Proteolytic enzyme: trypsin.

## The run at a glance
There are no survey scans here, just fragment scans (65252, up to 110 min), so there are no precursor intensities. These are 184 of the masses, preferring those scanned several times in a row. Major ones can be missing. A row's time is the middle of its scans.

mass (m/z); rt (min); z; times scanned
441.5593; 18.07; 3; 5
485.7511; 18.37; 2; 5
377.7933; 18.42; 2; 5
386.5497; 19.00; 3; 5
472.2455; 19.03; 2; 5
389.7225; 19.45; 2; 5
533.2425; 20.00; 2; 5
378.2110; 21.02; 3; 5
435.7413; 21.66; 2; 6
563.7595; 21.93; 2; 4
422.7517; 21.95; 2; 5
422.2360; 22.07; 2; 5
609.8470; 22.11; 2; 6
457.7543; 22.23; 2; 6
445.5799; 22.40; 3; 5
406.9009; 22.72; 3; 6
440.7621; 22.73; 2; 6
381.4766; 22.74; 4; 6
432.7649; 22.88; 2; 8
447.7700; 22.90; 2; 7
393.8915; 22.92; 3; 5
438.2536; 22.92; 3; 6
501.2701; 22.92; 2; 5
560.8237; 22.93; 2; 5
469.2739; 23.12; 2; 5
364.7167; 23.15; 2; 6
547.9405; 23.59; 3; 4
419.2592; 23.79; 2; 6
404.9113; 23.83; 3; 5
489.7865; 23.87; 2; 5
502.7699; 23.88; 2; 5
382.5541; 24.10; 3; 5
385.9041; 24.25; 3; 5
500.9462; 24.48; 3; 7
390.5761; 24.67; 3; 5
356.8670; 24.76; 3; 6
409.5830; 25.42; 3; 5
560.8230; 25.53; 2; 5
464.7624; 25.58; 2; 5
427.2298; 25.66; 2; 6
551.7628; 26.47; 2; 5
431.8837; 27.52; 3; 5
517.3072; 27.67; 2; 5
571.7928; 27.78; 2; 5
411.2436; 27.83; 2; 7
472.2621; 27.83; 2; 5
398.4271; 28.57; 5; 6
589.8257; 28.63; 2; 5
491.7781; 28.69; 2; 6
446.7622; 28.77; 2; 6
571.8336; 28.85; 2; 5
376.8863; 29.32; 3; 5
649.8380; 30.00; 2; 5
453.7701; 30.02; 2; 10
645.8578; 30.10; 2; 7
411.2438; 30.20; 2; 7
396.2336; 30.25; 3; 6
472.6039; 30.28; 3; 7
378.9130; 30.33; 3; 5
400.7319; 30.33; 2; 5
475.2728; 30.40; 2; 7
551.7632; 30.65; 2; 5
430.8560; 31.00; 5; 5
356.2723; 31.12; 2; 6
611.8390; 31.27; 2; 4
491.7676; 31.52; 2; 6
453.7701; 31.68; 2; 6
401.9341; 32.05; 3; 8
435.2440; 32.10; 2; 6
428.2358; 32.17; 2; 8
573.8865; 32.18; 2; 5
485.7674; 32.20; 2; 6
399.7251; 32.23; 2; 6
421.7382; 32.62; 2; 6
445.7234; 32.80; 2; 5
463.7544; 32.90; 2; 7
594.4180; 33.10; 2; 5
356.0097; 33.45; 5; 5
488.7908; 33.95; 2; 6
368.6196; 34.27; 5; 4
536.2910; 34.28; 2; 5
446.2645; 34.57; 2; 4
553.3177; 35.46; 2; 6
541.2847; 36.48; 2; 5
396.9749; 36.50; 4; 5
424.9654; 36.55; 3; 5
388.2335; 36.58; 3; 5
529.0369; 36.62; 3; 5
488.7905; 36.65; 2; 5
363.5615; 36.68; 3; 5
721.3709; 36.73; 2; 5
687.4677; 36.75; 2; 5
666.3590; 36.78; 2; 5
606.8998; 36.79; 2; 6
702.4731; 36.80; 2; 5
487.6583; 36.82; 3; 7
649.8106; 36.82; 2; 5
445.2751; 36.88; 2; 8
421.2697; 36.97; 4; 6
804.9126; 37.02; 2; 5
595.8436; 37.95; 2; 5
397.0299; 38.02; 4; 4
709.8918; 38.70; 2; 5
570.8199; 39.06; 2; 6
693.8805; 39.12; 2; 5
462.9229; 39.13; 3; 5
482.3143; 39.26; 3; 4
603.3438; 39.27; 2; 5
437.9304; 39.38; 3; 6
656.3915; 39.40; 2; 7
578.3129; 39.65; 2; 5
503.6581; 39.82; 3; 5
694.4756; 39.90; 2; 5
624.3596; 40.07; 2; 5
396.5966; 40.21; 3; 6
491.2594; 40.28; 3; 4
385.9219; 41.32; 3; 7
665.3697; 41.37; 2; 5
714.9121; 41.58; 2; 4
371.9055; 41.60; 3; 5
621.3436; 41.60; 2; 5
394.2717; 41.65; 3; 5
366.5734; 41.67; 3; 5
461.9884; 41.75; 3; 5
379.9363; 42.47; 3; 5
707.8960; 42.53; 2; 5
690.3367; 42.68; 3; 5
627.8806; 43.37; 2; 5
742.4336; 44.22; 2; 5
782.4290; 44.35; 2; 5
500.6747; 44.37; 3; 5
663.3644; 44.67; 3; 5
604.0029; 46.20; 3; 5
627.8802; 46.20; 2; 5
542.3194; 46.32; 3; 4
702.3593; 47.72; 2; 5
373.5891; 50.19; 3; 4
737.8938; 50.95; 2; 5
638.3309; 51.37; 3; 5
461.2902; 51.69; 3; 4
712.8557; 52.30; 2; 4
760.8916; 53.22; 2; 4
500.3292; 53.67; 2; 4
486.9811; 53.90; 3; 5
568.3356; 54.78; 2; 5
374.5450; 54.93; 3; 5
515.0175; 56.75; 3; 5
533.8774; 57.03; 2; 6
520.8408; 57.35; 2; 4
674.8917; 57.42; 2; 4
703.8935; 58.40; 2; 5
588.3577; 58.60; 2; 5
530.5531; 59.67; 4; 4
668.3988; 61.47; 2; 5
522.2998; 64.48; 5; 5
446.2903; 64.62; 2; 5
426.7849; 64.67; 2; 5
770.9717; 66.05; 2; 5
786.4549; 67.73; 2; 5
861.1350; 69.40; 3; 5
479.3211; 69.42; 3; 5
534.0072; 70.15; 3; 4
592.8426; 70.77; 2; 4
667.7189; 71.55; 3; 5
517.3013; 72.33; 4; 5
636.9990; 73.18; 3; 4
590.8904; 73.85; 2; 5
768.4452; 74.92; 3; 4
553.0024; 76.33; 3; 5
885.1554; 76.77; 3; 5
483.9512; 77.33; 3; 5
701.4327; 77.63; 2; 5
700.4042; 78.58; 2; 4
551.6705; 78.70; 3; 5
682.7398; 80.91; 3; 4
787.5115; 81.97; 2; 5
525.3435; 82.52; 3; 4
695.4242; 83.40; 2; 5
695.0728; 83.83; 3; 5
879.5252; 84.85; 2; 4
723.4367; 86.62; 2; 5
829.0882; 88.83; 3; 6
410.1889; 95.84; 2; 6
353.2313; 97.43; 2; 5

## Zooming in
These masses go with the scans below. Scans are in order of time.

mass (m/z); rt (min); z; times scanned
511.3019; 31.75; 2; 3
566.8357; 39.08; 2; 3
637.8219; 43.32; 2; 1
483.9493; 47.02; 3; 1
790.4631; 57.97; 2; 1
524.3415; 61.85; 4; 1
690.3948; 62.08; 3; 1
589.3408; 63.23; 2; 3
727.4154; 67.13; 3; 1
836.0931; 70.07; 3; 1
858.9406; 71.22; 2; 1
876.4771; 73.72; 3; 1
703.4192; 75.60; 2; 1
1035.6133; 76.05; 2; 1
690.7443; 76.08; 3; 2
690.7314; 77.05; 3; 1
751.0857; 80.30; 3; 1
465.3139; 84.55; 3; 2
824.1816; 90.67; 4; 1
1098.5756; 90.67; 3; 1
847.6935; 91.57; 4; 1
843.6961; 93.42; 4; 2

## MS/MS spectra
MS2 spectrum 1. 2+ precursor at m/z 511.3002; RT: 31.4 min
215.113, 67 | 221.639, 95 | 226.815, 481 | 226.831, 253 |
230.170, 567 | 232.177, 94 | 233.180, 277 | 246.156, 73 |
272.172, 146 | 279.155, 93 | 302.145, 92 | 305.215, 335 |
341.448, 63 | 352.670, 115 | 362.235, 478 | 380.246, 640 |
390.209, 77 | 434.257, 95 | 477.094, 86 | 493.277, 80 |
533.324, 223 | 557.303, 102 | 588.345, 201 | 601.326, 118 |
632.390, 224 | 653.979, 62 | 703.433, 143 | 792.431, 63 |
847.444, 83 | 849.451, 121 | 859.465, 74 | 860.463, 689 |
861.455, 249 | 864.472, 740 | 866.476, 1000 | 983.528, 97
Annotation: 390.209: y4; 588.345: y6 +VV; 434.257: b1 +[+304.2071]-E; 533.324: b2 +V; 632.390: b3 +V; 703.433: b4 +A; 215.113: y2-NH3; 302.145: y3-NH3; 305.215: whole tag
Ranked matches: {"[+304.2071]-EVVASGR": "70%"}

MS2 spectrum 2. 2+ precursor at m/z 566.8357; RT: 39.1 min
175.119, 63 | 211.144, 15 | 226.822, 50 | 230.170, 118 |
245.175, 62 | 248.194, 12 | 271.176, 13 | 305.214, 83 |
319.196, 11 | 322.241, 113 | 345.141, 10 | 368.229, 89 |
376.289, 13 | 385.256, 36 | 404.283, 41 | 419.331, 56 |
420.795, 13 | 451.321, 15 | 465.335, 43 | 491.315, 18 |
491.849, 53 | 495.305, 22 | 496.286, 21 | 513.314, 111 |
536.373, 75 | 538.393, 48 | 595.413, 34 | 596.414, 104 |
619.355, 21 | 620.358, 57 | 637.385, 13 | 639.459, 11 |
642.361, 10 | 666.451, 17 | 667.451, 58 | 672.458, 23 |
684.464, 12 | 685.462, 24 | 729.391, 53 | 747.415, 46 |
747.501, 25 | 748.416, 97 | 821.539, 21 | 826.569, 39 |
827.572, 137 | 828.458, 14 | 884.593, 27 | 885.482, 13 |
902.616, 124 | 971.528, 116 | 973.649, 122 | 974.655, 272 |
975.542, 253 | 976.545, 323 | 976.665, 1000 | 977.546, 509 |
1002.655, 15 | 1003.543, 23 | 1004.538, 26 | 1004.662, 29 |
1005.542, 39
Annotation: 175.119: y1 +R; 385.256: y3 +PI; 513.314: y4 +Q; 642.361: y5 +E; 729.391: y6 +S; 404.283: b1 +[+304.2071]-V; 491.315: b2 +S; 620.358: b3 +E; 748.416: b4 +Q; 271.176: y2-NH3; 368.229: y3-NH3; 495.305: y4-H2O; 496.286: y4-NH3; 376.289: a1; 305.214: whole tag
Ranked matches: {"[+304.2071]-VSEQPIR": "90%"}

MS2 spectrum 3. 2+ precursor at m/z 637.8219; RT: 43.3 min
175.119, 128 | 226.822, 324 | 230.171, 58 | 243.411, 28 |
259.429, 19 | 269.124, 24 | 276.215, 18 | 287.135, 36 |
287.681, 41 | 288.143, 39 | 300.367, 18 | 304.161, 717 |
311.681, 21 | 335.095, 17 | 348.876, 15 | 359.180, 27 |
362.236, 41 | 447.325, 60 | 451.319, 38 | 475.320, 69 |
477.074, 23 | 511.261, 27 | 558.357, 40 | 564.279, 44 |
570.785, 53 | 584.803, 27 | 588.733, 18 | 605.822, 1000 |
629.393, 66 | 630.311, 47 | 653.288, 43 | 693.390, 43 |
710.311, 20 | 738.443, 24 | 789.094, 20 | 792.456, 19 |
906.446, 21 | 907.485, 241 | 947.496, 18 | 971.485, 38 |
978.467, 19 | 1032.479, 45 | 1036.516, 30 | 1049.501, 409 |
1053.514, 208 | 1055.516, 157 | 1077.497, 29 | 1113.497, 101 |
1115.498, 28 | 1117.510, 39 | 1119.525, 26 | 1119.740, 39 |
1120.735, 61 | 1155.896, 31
Annotation: 175.119: y1 +R; 304.161: y2 +E; 653.288: y5 +AYD; 362.236: b1 +[+304.2071]-G; 475.320: b2 +L; 693.390: b4 +M[+15.9949]A; 971.485: b6 +YD; 287.135: y2-NH3; 558.357: b3-CH4SO; 629.393: b4-CH4SO; 792.456: b5-CH4SO; 907.485: b6-CH4SO; 447.325: a2; 605.822: precursor-CH4SO 2+
Ranked matches: {"[+304.2071]-GLM[+15.9949]AYDER": "99%"}

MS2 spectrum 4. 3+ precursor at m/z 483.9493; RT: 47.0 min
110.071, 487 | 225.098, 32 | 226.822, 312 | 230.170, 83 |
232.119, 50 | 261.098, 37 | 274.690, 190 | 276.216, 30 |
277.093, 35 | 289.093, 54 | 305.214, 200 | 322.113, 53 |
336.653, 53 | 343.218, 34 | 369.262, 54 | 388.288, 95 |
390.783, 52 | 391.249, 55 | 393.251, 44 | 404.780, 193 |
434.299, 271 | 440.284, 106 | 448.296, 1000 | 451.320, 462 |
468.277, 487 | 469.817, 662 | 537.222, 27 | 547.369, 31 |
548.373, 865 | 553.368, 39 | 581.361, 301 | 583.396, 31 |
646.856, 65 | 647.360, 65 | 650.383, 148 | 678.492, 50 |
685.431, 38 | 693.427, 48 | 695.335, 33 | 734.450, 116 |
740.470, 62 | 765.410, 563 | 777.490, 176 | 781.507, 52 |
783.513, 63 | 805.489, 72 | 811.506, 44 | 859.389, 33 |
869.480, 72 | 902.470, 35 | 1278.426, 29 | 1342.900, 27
Annotation: 451.320: y1 +K[+304.2071]; 548.373: y2 +P; 274.690: y2 2+; 685.431: y3 +H; 343.218: y3 2+; 869.480: y5 +S[-18.0106]D; 468.277: b1 +[+304.2071]-Y; 581.361: b2 +L; 650.383: b3 +S[-18.0106]; 765.410: b4 +D; 902.470: b5 +H; 440.284: a1; 553.368: a2; 322.113: internal S[-18.0106]DH; 110.071: imm H; 305.214: whole tag
Ranked matches: {"[+304.2071]-YLS[-18.0106]DHPK[+304.2071]": "50%", "[+304.2071]-YLSD[-18.0106]HPK[+304.2071]": "40%"}
The fragments leave the site open.

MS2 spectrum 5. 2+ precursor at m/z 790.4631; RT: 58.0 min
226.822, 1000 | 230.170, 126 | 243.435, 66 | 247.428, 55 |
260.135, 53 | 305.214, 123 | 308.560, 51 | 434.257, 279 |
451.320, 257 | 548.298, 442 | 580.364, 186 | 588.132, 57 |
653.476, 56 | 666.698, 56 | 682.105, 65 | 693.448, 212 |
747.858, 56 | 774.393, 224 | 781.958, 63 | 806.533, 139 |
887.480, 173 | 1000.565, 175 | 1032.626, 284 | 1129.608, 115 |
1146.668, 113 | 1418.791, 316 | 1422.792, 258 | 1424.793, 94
Annotation: 451.320: y1 +K[+304.2071]; 580.364: y2 +E; 693.448: y3 +L; 806.533: y4 +I; 1032.626: y6 +PE; 1146.668: y7 +N; 434.257: b1 +[+304.2071]-E; 548.298: b2 +N; 774.393: b4 +PE; 887.480: b5 +I; 1000.565: b6 +L; 1129.608: b7 +E; 305.214: whole tag
Ranked matches: {"[+304.2071]-ENPEILEK[+304.2071]": "99%"}

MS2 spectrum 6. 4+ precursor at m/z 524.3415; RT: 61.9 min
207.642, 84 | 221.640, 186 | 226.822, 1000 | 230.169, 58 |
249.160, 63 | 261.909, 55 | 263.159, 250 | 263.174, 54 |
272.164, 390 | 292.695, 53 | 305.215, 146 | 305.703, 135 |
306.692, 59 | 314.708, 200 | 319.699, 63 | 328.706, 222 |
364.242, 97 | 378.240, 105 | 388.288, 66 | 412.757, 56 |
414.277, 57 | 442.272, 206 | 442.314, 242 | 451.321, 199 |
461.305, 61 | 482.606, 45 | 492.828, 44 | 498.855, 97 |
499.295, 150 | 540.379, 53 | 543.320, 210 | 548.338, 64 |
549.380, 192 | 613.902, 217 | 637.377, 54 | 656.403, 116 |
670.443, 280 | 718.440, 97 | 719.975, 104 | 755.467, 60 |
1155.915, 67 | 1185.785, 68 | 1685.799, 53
Annotation: 451.321: y1 +K[+304.2071]; 442.314: y2 2+ +K[+304.2071]; 498.855: y3 2+ +I; 549.380: y4 2+ +T; 613.902: y5 2+ +E; 670.443: y6 2+ +L; 719.975: y7 2+ +V; 442.272: b1 +[+304.2071]-H; 221.640: b1 2+; 543.320: b2 +T; 272.164: b2 2+; 656.403: b3 +L; 328.706: b3 2+; 755.467: b4 +V; 378.240: b4 2+; 540.379: y4-H2O 2+; 263.159: b2-H2O 2+; 319.699: b3-H2O 2+; 414.277: a1; 305.215: whole tag
Ranked matches: {"[+304.2071]-HTLVLETIK[+304.2071]K[+304.2071]": "99%"}

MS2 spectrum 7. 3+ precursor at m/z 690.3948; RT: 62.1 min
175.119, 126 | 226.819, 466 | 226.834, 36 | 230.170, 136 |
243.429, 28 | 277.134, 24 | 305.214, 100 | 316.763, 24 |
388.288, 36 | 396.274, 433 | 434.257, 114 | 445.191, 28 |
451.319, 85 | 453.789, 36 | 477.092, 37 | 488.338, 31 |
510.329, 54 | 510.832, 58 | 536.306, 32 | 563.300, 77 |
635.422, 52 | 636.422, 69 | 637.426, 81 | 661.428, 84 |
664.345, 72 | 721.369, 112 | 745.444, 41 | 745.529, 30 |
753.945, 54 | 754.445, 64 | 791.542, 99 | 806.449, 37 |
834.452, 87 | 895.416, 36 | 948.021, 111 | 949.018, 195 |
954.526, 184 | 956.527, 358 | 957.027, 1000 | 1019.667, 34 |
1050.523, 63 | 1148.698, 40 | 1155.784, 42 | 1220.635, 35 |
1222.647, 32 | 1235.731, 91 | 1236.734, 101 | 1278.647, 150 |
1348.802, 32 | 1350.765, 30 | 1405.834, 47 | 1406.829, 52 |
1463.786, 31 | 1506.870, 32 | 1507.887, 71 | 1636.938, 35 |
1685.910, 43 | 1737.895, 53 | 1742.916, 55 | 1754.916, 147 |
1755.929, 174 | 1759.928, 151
Annotation: 175.119: y1 +R; 791.542: y4 +IAK[+304.2071]; 396.274: y4 2+; 453.789: y5 2+ +D; 510.329: y6 2+ +L; 1148.698: y7 +E; 1235.731: y8 +S; 1348.802: y9 +I; 1405.834: y10 +G; 1506.870: y11 +T; 753.945: y11 2+; 434.257: b1 +[+304.2071]-E; 563.300: b2 +E; 664.345: b3 +T; 721.369: b4 +G; 834.452: b5 +I; 1050.523: b7 +SE; 1278.647: b9 +LD; 661.428: y3-NH3; 445.191: internal SELD; 305.214: whole tag; 510.832: y6 2+ iso1; 754.445: y11 2+ iso1; 1236.734: y8 iso1; 1406.829: y10 iso1
Ranked matches: {"[+304.2071]-EETGISELDIAK[+304.2071]R": "99%"}

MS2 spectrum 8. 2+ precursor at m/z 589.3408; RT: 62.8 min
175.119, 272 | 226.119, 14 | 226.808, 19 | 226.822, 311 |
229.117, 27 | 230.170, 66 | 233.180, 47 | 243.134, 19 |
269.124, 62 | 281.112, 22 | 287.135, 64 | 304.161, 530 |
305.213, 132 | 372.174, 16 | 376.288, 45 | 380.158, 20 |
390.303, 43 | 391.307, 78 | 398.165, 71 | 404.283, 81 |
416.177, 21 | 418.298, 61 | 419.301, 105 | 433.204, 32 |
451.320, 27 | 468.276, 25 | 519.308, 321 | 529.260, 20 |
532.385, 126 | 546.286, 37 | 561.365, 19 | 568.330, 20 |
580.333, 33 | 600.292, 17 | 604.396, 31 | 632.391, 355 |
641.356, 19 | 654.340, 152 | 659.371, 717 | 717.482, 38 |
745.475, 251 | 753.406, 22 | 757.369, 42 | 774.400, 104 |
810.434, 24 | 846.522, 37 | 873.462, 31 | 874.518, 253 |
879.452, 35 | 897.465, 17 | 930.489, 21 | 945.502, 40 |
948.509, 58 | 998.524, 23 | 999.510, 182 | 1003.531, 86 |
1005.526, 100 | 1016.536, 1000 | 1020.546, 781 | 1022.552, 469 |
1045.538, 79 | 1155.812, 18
Annotation: 175.119: y1 +R; 304.161: y2 +E; 433.204: y3 +E; 546.286: y4 +L; 659.371: y5 +L; 774.400: y6 +D; 404.283: b1 +[+304.2071]-V; 519.308: b2 +D; 632.391: b3 +L; 745.475: b4 +L; 874.518: b5 +E; 287.135: y2-NH3; 416.177: y3-NH3; 529.260: y4-NH3; 641.356: y5-H2O; 757.369: y6-NH3; 376.288: a1; 604.396: a3; 717.482: a4; 846.522: a5; 580.333: precursor-H2O 2+; 229.117: internal DL; 243.134: internal LE; 372.174: internal LEE; 305.213: whole tag
Ranked matches: {"[+304.2071]-VDLLEER": "85%", "[+304.2071]-VDIIEER": "15%"}
The sequence fits with Ile and with Leu.

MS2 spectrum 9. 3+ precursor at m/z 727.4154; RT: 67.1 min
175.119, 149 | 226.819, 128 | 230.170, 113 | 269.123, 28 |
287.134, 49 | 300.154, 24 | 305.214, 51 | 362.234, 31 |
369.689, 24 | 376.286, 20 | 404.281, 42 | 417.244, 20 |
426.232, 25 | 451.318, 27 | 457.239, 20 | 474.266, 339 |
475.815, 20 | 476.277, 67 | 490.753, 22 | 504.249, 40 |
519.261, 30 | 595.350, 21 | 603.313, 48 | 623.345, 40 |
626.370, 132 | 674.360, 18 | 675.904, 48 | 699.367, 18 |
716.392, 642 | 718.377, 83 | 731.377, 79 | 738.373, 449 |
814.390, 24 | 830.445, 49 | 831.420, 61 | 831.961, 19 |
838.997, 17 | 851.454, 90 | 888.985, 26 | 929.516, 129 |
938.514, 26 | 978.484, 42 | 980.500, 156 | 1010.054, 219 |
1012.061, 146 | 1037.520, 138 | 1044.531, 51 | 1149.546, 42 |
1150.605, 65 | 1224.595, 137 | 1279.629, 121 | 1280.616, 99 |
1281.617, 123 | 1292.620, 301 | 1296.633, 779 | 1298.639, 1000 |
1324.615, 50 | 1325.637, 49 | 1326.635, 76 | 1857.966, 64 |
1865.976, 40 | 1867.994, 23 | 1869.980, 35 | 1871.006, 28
Annotation: 175.119: y1 +R; 504.249: y5; 603.313: y6 +V; 674.360: y7 +A; 731.377: y8 +G; 830.445: y9 +V; 929.516: y10 +V; 1044.531: y11 +D; 831.961: y13 2+ +K[+304.2071]W; 888.985: y14 2+ +N; 404.281: b1 +[+304.2071]-V; 475.815: b3 2+ +NK[+304.2071]; 626.370: b5 2+ +WD; 675.904: b6 2+ +V; 838.997: b10 2+; 376.286: a1; 305.214: whole tag
Ranked matches: {"[+304.2071]-VNK[+304.2071]WDVVGAVGNTGR": "90%"}
Another precursor seems to contribute: [+304.2071]-GNFDLEGLER [z=2] - 417.244: y3; 474.266: y4; 476.277: b2; 623.345: b3; 716.392: y6; 738.373: b4; 831.420: y7; 851.454: b5; 978.484: y8; 980.500: b6; 1037.520: b7; 1150.605: b8

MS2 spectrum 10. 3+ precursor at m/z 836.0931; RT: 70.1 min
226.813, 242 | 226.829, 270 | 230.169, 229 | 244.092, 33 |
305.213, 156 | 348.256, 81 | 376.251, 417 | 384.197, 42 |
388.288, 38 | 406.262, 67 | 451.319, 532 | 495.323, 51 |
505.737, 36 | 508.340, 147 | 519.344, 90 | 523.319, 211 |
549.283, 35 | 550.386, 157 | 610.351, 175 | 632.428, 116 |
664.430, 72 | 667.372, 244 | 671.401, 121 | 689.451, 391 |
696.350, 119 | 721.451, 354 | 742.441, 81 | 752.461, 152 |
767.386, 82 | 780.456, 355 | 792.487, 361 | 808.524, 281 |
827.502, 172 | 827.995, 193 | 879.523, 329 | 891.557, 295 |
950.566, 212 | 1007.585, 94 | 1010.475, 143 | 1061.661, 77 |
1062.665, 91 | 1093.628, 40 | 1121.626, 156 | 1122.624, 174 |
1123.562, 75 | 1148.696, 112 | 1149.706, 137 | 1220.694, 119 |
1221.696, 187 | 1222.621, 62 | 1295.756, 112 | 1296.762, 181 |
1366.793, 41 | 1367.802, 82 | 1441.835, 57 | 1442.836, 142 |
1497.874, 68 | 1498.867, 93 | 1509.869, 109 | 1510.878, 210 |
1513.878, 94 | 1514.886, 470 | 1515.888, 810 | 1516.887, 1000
Annotation: 451.319: y1 +K[+304.2071]; 508.340: y2 +G; 671.401: y3 +Y; 742.441: y4 +A; 549.283: b2 +[+304.2071]-DE; 696.350: b3 +F; 767.386: b4 +A; 1010.475: b6 +QD; 1123.562: b7 +L; 1222.621: b8 +V; 305.213: whole tag
Ranked matches: {"[+304.2071]-DEFAQDLVNNNEAAYGK[+304.2071]": "90%"}

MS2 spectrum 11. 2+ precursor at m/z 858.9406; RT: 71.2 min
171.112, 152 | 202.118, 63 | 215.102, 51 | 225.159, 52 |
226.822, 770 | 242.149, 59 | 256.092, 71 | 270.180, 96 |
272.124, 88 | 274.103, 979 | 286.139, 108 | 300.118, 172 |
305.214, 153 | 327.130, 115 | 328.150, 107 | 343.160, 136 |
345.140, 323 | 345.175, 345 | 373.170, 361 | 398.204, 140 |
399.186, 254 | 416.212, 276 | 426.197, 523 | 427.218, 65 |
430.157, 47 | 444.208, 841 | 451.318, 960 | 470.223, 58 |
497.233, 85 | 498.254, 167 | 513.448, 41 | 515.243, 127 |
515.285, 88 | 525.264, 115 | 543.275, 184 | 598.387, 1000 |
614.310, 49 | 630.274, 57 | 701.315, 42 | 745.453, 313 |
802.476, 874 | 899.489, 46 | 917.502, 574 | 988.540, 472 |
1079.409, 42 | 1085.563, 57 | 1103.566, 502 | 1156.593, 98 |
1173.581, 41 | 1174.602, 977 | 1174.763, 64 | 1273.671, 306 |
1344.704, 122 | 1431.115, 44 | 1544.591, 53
Annotation: 451.318: y1 +K[+304.2071]; 598.387: y2 +F; 745.453: y3 +F; 802.476: y4 +G; 917.502: y5 +D; 988.540: y6 +A; 1103.566: y7 +D; 1174.602: y8 +A; 1273.671: y9 +V; 1344.704: y10 +A; 274.103: b3 +TGD; 373.170: b4 +V; 444.208: b5 +A; 543.275: b6 +V; 614.310: b7 +A; 899.489: y5-H2O; 1085.563: y7-H2O; 1156.593: y8-H2O; 256.092: b3-H2O; 426.197: b5-H2O; 525.264: b6-H2O; 345.175: a4; 416.212: a5; 515.285: a6; 171.112: internal VA; 215.102: internal DV; 242.149: internal AVA; 270.180: internal VAV; 272.124: internal GDV; 286.139: internal DVA; 343.160: internal GDVA; 305.214: whole tag
Ranked matches: {"TGDVAVADADGFFK[+304.2071]": "99%"}

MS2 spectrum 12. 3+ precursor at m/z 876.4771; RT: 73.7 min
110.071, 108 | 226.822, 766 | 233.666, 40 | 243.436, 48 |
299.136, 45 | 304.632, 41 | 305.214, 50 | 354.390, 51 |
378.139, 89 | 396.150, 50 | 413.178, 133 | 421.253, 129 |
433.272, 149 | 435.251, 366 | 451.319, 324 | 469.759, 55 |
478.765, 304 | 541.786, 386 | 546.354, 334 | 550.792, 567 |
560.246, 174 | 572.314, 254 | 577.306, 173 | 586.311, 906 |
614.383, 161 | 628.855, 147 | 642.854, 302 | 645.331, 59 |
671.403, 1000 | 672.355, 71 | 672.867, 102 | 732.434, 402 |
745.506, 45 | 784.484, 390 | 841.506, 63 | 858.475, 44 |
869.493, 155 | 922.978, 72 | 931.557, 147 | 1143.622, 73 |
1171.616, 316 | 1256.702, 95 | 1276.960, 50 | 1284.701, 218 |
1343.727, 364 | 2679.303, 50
Annotation: 451.319: y1 +K[+304.2071]; 614.383: y2 +Y; 671.403: y3 +G; 784.484: y4 +I; 931.557: y5 +F; 1343.727: y10; 433.272: b1 +[+304.2071]-Q; 546.354: b2 +I; 732.434: b3 +W; 869.493: b4 +H; 435.251: b4 2+; 478.765: b5 2+ +S; 550.792: b7 2+ +SG; 1171.616: b8 +A; 586.311: b8 2+; 1284.701: b9 +I; 642.854: b9 2+; 469.759: b5-H2O 2+; 541.786: b7-H2O 2+; 577.306: b8-H2O 2+; 1143.622: a8; 1256.702: a9; 299.136: internal PGGS; 413.178: internal PGGSN; 560.246: internal PGGSNF; 110.071: imm H; 305.214: whole tag
Ranked matches: {"[+304.2071]-QIWHSSGAIPGGSNFIGYK[+304.2071]": "99%"}

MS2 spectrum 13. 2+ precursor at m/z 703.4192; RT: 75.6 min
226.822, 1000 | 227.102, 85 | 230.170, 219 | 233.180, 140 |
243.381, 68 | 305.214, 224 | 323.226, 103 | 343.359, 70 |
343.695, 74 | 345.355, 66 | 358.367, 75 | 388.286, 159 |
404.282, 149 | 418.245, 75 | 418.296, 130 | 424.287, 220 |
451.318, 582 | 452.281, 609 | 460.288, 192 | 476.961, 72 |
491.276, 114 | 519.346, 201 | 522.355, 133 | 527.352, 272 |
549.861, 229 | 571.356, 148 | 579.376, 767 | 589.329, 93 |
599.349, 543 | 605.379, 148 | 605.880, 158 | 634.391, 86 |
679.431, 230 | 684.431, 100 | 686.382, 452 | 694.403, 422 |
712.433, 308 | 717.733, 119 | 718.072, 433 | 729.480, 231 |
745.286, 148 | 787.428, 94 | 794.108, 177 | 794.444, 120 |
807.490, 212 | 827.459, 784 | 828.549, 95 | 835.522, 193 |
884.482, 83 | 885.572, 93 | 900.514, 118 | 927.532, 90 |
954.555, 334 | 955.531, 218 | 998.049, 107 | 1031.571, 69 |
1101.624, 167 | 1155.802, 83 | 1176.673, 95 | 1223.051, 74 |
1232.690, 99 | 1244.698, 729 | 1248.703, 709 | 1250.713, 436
Annotation: 451.318: y1 +K[+304.2071]; 522.355: y2 +A; 579.376: y3 +G; 694.403: y4 +D; 807.490: y5 +I; 954.555: y6 +F; 452.281: b1 +[+304.2071]-F; 599.349: b2 +F; 712.433: b3 +I; 827.459: b4 +D; 884.482: b5 +G; 424.287: a1; 571.356: a2; 305.214: whole tag
Ranked matches: {"[+304.2071]-FFIDGAK[+304.2071]": "99%"}

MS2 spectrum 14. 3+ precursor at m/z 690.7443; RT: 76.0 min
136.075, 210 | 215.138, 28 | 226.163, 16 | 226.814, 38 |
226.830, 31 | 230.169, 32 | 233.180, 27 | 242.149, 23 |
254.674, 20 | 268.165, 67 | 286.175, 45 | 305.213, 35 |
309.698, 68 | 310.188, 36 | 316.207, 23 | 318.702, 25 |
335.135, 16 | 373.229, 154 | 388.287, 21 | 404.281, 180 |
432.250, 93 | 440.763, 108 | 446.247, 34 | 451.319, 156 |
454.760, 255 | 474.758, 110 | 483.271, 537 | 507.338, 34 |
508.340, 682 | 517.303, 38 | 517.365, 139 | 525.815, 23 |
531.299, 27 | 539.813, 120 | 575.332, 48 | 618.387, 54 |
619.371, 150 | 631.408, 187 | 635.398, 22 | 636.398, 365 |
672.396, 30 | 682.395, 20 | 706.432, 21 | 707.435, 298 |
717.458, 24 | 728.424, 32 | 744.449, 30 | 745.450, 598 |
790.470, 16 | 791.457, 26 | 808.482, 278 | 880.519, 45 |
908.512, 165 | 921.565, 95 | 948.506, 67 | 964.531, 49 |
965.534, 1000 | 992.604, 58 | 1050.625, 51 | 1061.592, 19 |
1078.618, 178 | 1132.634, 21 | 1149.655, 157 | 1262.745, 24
Annotation: 451.319: y1 +K[+304.2071]; 226.163: y1 2+; 508.340: y2 +G; 254.674: y2 2+; 636.398: y3 +Q; 318.702: y3 2+; 707.435: y4 +A; 808.482: y5 +T; 921.565: y6 +L; 992.604: y7 +A; 404.281: b1 +[+304.2071]-V; 517.365: b2 +L; 631.408: b3 +N; 745.450: b4 +N; 908.512: b5 +Y; 965.534: b6 +G; 1078.618: b7 +I; 1149.655: b8 +A; 1262.745: b9 +L; 618.387: y3-H2O; 619.371: y3-NH3; 310.188: y3-NH3 2+; 790.470: y5-H2O; 791.457: y5-NH3; 728.424: b4-NH3; 948.506: b6-NH3; 1061.592: b7-NH3; 1132.634: b8-NH3; 717.458: a4; 880.519: a5; 1050.625: a7; 215.138: internal LT; 242.149: internal GIA; 268.165: internal ALT-H2O; 286.175: internal ALT; 335.135: internal NYG; 136.075: imm Y; 305.213: whole tag
Ranked matches: {"[+304.2071]-VLNNYGIALTAQGK[+304.2071]": "99%"}

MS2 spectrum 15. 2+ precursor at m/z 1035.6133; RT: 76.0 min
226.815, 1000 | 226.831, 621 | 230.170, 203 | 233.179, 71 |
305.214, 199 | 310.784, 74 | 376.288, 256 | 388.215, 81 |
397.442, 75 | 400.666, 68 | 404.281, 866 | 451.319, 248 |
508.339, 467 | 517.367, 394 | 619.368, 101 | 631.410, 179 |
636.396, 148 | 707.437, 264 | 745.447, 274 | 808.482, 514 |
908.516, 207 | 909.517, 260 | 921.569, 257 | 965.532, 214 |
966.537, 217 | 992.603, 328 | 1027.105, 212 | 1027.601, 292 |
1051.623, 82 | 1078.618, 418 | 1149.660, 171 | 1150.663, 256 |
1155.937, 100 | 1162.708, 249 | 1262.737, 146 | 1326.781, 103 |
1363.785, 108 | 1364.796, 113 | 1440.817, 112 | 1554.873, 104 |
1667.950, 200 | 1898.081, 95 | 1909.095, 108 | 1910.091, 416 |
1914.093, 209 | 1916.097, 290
Same neutral mass as scan 14, at another charge and at about the same time. Shared peaks include scan 14's b9, y1, y2, y3, y4, y5, y6 and y7.
Annotation: 451.319: y1 +K[+304.2071]; 508.339: y2 +G; 636.396: y3 +Q; 707.437: y4 +A; 808.482: y5 +T; 921.569: y6 +L; 992.603: y7 +A; 1162.708: y9 +GI; 404.281: b1 +[+304.2071]-V; 517.367: b2 +L; 631.410: b3 +N; 745.447: b4 +N; 908.516: b5 +Y; 965.532: b6 +G; 1078.618: b7 +I; 1149.660: b8 +A; 1262.737: b9 +L; 1363.785: b10 +T; 619.368: y3-NH3; 376.288: a1; 1027.105: precursor-NH3 2+; 305.214: whole tag; 966.537: b6 iso1; 1027.601: precursor-NH3 2+ iso1; 1364.796: b10 iso1
Ranked matches: {"[+304.2071]-VLNNYGIALTAQGK[+304.2071]": "99%"}

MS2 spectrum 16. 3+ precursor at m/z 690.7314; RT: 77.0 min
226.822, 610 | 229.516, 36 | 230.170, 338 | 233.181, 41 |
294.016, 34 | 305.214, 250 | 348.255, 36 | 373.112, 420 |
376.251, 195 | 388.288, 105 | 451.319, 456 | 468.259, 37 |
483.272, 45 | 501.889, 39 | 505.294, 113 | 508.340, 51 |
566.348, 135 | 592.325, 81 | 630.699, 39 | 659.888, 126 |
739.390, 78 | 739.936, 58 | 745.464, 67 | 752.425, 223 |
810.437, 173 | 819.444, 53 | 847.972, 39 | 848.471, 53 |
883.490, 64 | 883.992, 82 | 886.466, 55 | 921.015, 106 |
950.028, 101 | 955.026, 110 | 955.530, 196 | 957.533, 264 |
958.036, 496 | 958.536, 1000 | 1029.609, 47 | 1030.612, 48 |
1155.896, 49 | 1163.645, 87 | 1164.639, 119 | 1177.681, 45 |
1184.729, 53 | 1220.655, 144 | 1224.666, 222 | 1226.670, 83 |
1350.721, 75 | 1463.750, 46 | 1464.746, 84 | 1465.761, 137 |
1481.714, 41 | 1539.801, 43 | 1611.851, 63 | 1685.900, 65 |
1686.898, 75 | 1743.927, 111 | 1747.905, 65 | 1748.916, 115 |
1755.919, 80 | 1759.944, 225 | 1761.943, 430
Annotation: 451.319: y1 +K[+304.2071]; 566.348: y2 +D; 752.425: y3 +W; 1184.729: y4 +K[+304.2071]; 739.936: y6 2+ +FF; 847.972: y8 2+ +ES; 376.251: b1 +[+304.2071]-A; 505.294: b2 +E; 592.325: b3 +S; 739.390: b4 +F; 886.466: b5 +F; 659.888: b6 2+ +K[+304.2071]; 810.437: b8 2+ +WD; 348.255: a1; 305.214: whole tag; 848.471: y8 2+ iso1
Ranked matches: {"[+304.2071]-AESFFK[+304.2071]WDK[+304.2071]": "99%"}

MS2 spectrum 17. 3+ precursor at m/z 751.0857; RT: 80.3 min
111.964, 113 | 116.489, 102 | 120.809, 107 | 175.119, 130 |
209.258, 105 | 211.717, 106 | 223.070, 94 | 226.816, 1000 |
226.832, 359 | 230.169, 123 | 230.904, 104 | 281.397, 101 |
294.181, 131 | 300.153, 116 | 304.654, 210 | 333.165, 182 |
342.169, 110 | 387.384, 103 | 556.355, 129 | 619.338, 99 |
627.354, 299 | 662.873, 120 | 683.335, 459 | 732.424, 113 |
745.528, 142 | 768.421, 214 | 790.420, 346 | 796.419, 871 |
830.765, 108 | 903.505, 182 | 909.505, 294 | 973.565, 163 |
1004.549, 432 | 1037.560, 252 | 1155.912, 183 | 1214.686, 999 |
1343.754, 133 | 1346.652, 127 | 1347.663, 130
Annotation: 175.119: y1 +R; 627.354: y6; 790.420: y7 +Y; 903.505: y8 +I; 1004.549: y9 +T; 1214.686: y11 +PL; 683.335: b4; 796.419: b5 +I; 909.505: b6 +I; 1037.560: b7 +Q; 662.873: y12-H2O 2+; 619.338: b4-CH4SO; 732.424: b5-CH4SO; 973.565: b7-CH4SO; 768.421: a5
Ranked matches: {"[+304.2071]-SM[+15.9949]SGIIQPLTIYGPQGIR": "99%"}

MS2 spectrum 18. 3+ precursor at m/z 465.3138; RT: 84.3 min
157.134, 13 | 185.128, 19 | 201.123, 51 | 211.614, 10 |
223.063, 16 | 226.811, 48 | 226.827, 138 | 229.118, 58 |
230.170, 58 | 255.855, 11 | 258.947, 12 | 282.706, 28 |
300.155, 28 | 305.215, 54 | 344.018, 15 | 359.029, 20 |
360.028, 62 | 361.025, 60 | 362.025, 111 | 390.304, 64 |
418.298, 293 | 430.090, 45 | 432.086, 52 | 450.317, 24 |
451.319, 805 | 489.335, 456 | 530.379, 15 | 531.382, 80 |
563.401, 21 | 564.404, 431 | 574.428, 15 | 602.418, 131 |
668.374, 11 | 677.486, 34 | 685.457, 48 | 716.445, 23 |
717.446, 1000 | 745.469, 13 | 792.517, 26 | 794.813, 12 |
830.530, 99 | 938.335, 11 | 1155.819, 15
Annotation: 451.319: y1 +K[+304.2071]; 564.404: y2 +L; 282.706: y2 2+; 677.486: y3 +I; 792.517: y4 +D; 418.298: b1 +[+304.2071]-I; 489.335: b2 +A; 602.418: b3 +I; 717.446: b4 +D; 830.530: b5 +I; 390.304: a1; 574.428: a3; 157.134: internal AI-CO; 185.128: internal AI; 201.123: internal ID-CO; 229.118: internal ID; 300.155: internal AID; 305.215: whole tag
Ranked matches: {"[+304.2071]-IAIDILK[+304.2071]": "98%"}

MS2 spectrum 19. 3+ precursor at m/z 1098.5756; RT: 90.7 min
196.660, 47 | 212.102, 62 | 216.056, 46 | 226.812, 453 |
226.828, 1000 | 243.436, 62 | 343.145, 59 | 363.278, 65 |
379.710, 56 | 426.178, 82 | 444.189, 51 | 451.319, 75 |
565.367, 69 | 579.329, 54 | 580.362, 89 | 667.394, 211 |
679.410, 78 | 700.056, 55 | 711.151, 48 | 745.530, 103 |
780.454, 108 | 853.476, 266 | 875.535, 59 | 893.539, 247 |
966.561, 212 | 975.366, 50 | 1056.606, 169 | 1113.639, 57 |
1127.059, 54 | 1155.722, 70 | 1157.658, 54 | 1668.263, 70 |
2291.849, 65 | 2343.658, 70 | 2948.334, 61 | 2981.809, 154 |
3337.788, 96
Annotation: 451.319: y1 +K[+304.2071]; 580.362: y2 +E; 667.394: y3 +S; 853.476: y4 +W; 966.561: y5 +L; 565.367: b2 +[+304.2071]-FL; 679.410: b3 +N; 780.454: b4 +T; 893.539: b5 +L; 1056.606: b6 +Y; 1157.658: b7 +T; 875.535: b5-H2O
Ranked matches: {"[+304.2071]-FLNTLYTMGPSPEPNM[+15.9949]TILWSEK[+304.2071]": "55%", "[+304.2071]-FLNTLYTM[+15.9949]GPSPEPNMTILWSEK[+304.2071]": "45%"}
The fragments leave the site open.

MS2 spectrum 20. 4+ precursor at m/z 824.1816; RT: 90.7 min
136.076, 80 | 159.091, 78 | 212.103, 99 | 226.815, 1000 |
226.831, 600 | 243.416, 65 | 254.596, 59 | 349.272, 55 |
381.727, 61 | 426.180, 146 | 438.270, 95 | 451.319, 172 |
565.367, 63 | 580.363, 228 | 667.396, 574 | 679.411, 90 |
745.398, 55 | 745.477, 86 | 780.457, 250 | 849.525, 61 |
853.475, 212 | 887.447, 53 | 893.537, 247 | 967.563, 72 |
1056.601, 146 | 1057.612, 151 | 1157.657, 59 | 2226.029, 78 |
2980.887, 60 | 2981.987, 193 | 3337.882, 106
Annotation: 451.319: y1 +K[+304.2071]; 580.363: y2 +E; 667.396: y3 +S; 853.475: y4 +W; 565.367: b2 +[+304.2071]-FL; 679.411: b3 +N; 780.457: b4 +T; 893.537: b5 +L; 1056.601: b6 +Y; 1157.657: b7 +T; 212.103: internal PN; 136.076: imm Y; 159.091: imm W; 1057.612: b6 iso1
Ranked matches: {"[+304.2071]-FLNTLYTM[+15.9949]GPSPEPNMTILWSEK[+304.2071]": "45%", "[+304.2071]-FLNTLYTMGPSPEPNM[+15.9949]TILWSEK[+304.2071]": "45%"}
The fragments leave the site open.

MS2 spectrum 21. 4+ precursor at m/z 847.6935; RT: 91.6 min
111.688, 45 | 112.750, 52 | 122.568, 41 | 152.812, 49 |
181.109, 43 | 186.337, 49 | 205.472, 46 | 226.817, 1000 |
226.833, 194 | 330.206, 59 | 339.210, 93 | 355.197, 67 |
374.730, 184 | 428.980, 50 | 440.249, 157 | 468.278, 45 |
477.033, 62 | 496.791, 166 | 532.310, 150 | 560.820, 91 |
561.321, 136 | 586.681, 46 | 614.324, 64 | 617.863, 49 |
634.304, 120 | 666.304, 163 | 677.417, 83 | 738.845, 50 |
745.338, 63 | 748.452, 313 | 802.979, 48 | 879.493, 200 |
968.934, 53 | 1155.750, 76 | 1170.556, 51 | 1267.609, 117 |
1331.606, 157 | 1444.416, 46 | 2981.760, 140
Annotation: 1331.606: y12; 666.304: y12 2+; 677.417: b4; 748.452: b5 +A; 879.493: b6 +M; 614.324: y6-CH4SO; 1170.556: y11-CH4SO; 1267.609: y12-CH4SO; 634.304: y12-CH4SO 2+
Ranked matches: {"[+304.2071]-TVTAAMLAGLGDALPVSALPPDGTWPM[+15.9949]GTTR": "60%"}

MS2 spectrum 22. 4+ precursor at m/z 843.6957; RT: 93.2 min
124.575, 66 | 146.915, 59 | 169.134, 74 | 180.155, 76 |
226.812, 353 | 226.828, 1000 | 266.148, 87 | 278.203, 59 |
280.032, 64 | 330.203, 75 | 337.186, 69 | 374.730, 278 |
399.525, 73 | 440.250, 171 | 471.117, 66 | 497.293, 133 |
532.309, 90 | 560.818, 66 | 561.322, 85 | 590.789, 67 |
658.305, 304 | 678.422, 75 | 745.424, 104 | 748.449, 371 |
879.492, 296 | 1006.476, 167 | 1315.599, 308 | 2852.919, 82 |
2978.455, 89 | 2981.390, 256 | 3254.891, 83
Annotation: 1006.476: y9; 1315.599: y12 +PPD; 658.305: y12 2+; 748.449: b5; 879.492: b6 +M
Ranked matches: {"[+304.2071]-TVTAAMLAGLGDALPVSALPPDGTWPMGTTR": "60%"}

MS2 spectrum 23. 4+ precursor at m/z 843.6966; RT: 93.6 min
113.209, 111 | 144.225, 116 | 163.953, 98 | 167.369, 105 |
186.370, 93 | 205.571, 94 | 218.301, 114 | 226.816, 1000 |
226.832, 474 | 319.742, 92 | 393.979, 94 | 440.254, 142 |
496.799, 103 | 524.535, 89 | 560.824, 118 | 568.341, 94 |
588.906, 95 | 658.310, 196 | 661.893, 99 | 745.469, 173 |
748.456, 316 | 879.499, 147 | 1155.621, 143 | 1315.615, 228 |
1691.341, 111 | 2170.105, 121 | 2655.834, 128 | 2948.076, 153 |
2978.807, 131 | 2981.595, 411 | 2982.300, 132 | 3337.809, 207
Annotation: 1315.615: y12; 658.310: y12 2+; 748.456: b5; 879.499: b6 +M
Ranked matches: {"[+304.2071]-TVTAAMLAGLGDALPVSALPPDGTWPMGTTR": "60%"}

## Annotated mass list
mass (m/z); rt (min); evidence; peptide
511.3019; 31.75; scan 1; [+304.2071]-EVVASGR (uncertain)
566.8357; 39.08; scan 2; [+304.2071]-VSEQPIR
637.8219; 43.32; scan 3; [+304.2071]-GLM[+15.9949]AYDER
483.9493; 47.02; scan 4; [+304.2071]-YLS[-18.0106]DHPK[+304.2071] (site uncertain)
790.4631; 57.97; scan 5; [+304.2071]-ENPEILEK[+304.2071]
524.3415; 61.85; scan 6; [+304.2071]-HTLVLETIK[+304.2071]K[+304.2071]
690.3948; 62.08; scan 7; [+304.2071]-EETGISELDIAK[+304.2071]R
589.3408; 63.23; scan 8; [+304.2071]-VDLLEER
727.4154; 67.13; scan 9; [+304.2071]-VNK[+304.2071]WDVVGAVGNTGR
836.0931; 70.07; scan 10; [+304.2071]-DEFAQDLVNNNEAAYGK[+304.2071]
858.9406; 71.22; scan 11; TGDVAVADADGFFK[+304.2071]
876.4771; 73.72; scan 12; [+304.2071]-QIWHSSGAIPGGSNFIGYK[+304.2071]
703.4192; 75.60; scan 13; [+304.2071]-FFIDGAK[+304.2071]
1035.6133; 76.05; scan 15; [+304.2071]-VLNNYGIALTAQGK[+304.2071]
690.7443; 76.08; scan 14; [+304.2071]-VLNNYGIALTAQGK[+304.2071]
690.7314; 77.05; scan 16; [+304.2071]-AESFFK[+304.2071]WDK[+304.2071]
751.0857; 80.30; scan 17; [+304.2071]-SM[+15.9949]SGIIQPLTIYGPQGIR
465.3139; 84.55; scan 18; [+304.2071]-IAIDILK[+304.2071]
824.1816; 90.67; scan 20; [+304.2071]-FLNTLYTM[+15.9949]GPSPEPNMTILWSEK[+304.2071] (site uncertain)
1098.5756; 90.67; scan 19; [+304.2071]-FLNTLYTMGPSPEPNM[+15.9949]TILWSEK[+304.2071] (site uncertain)
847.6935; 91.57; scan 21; [+304.2071]-TVTAAMLAGLGDALPVSALPPDGTWPM[+15.9949]GTTR (uncertain)
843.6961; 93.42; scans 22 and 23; [+304.2071]-TVTAAMLAGLGDALPVSALPPDGTWPMGTTR (uncertain)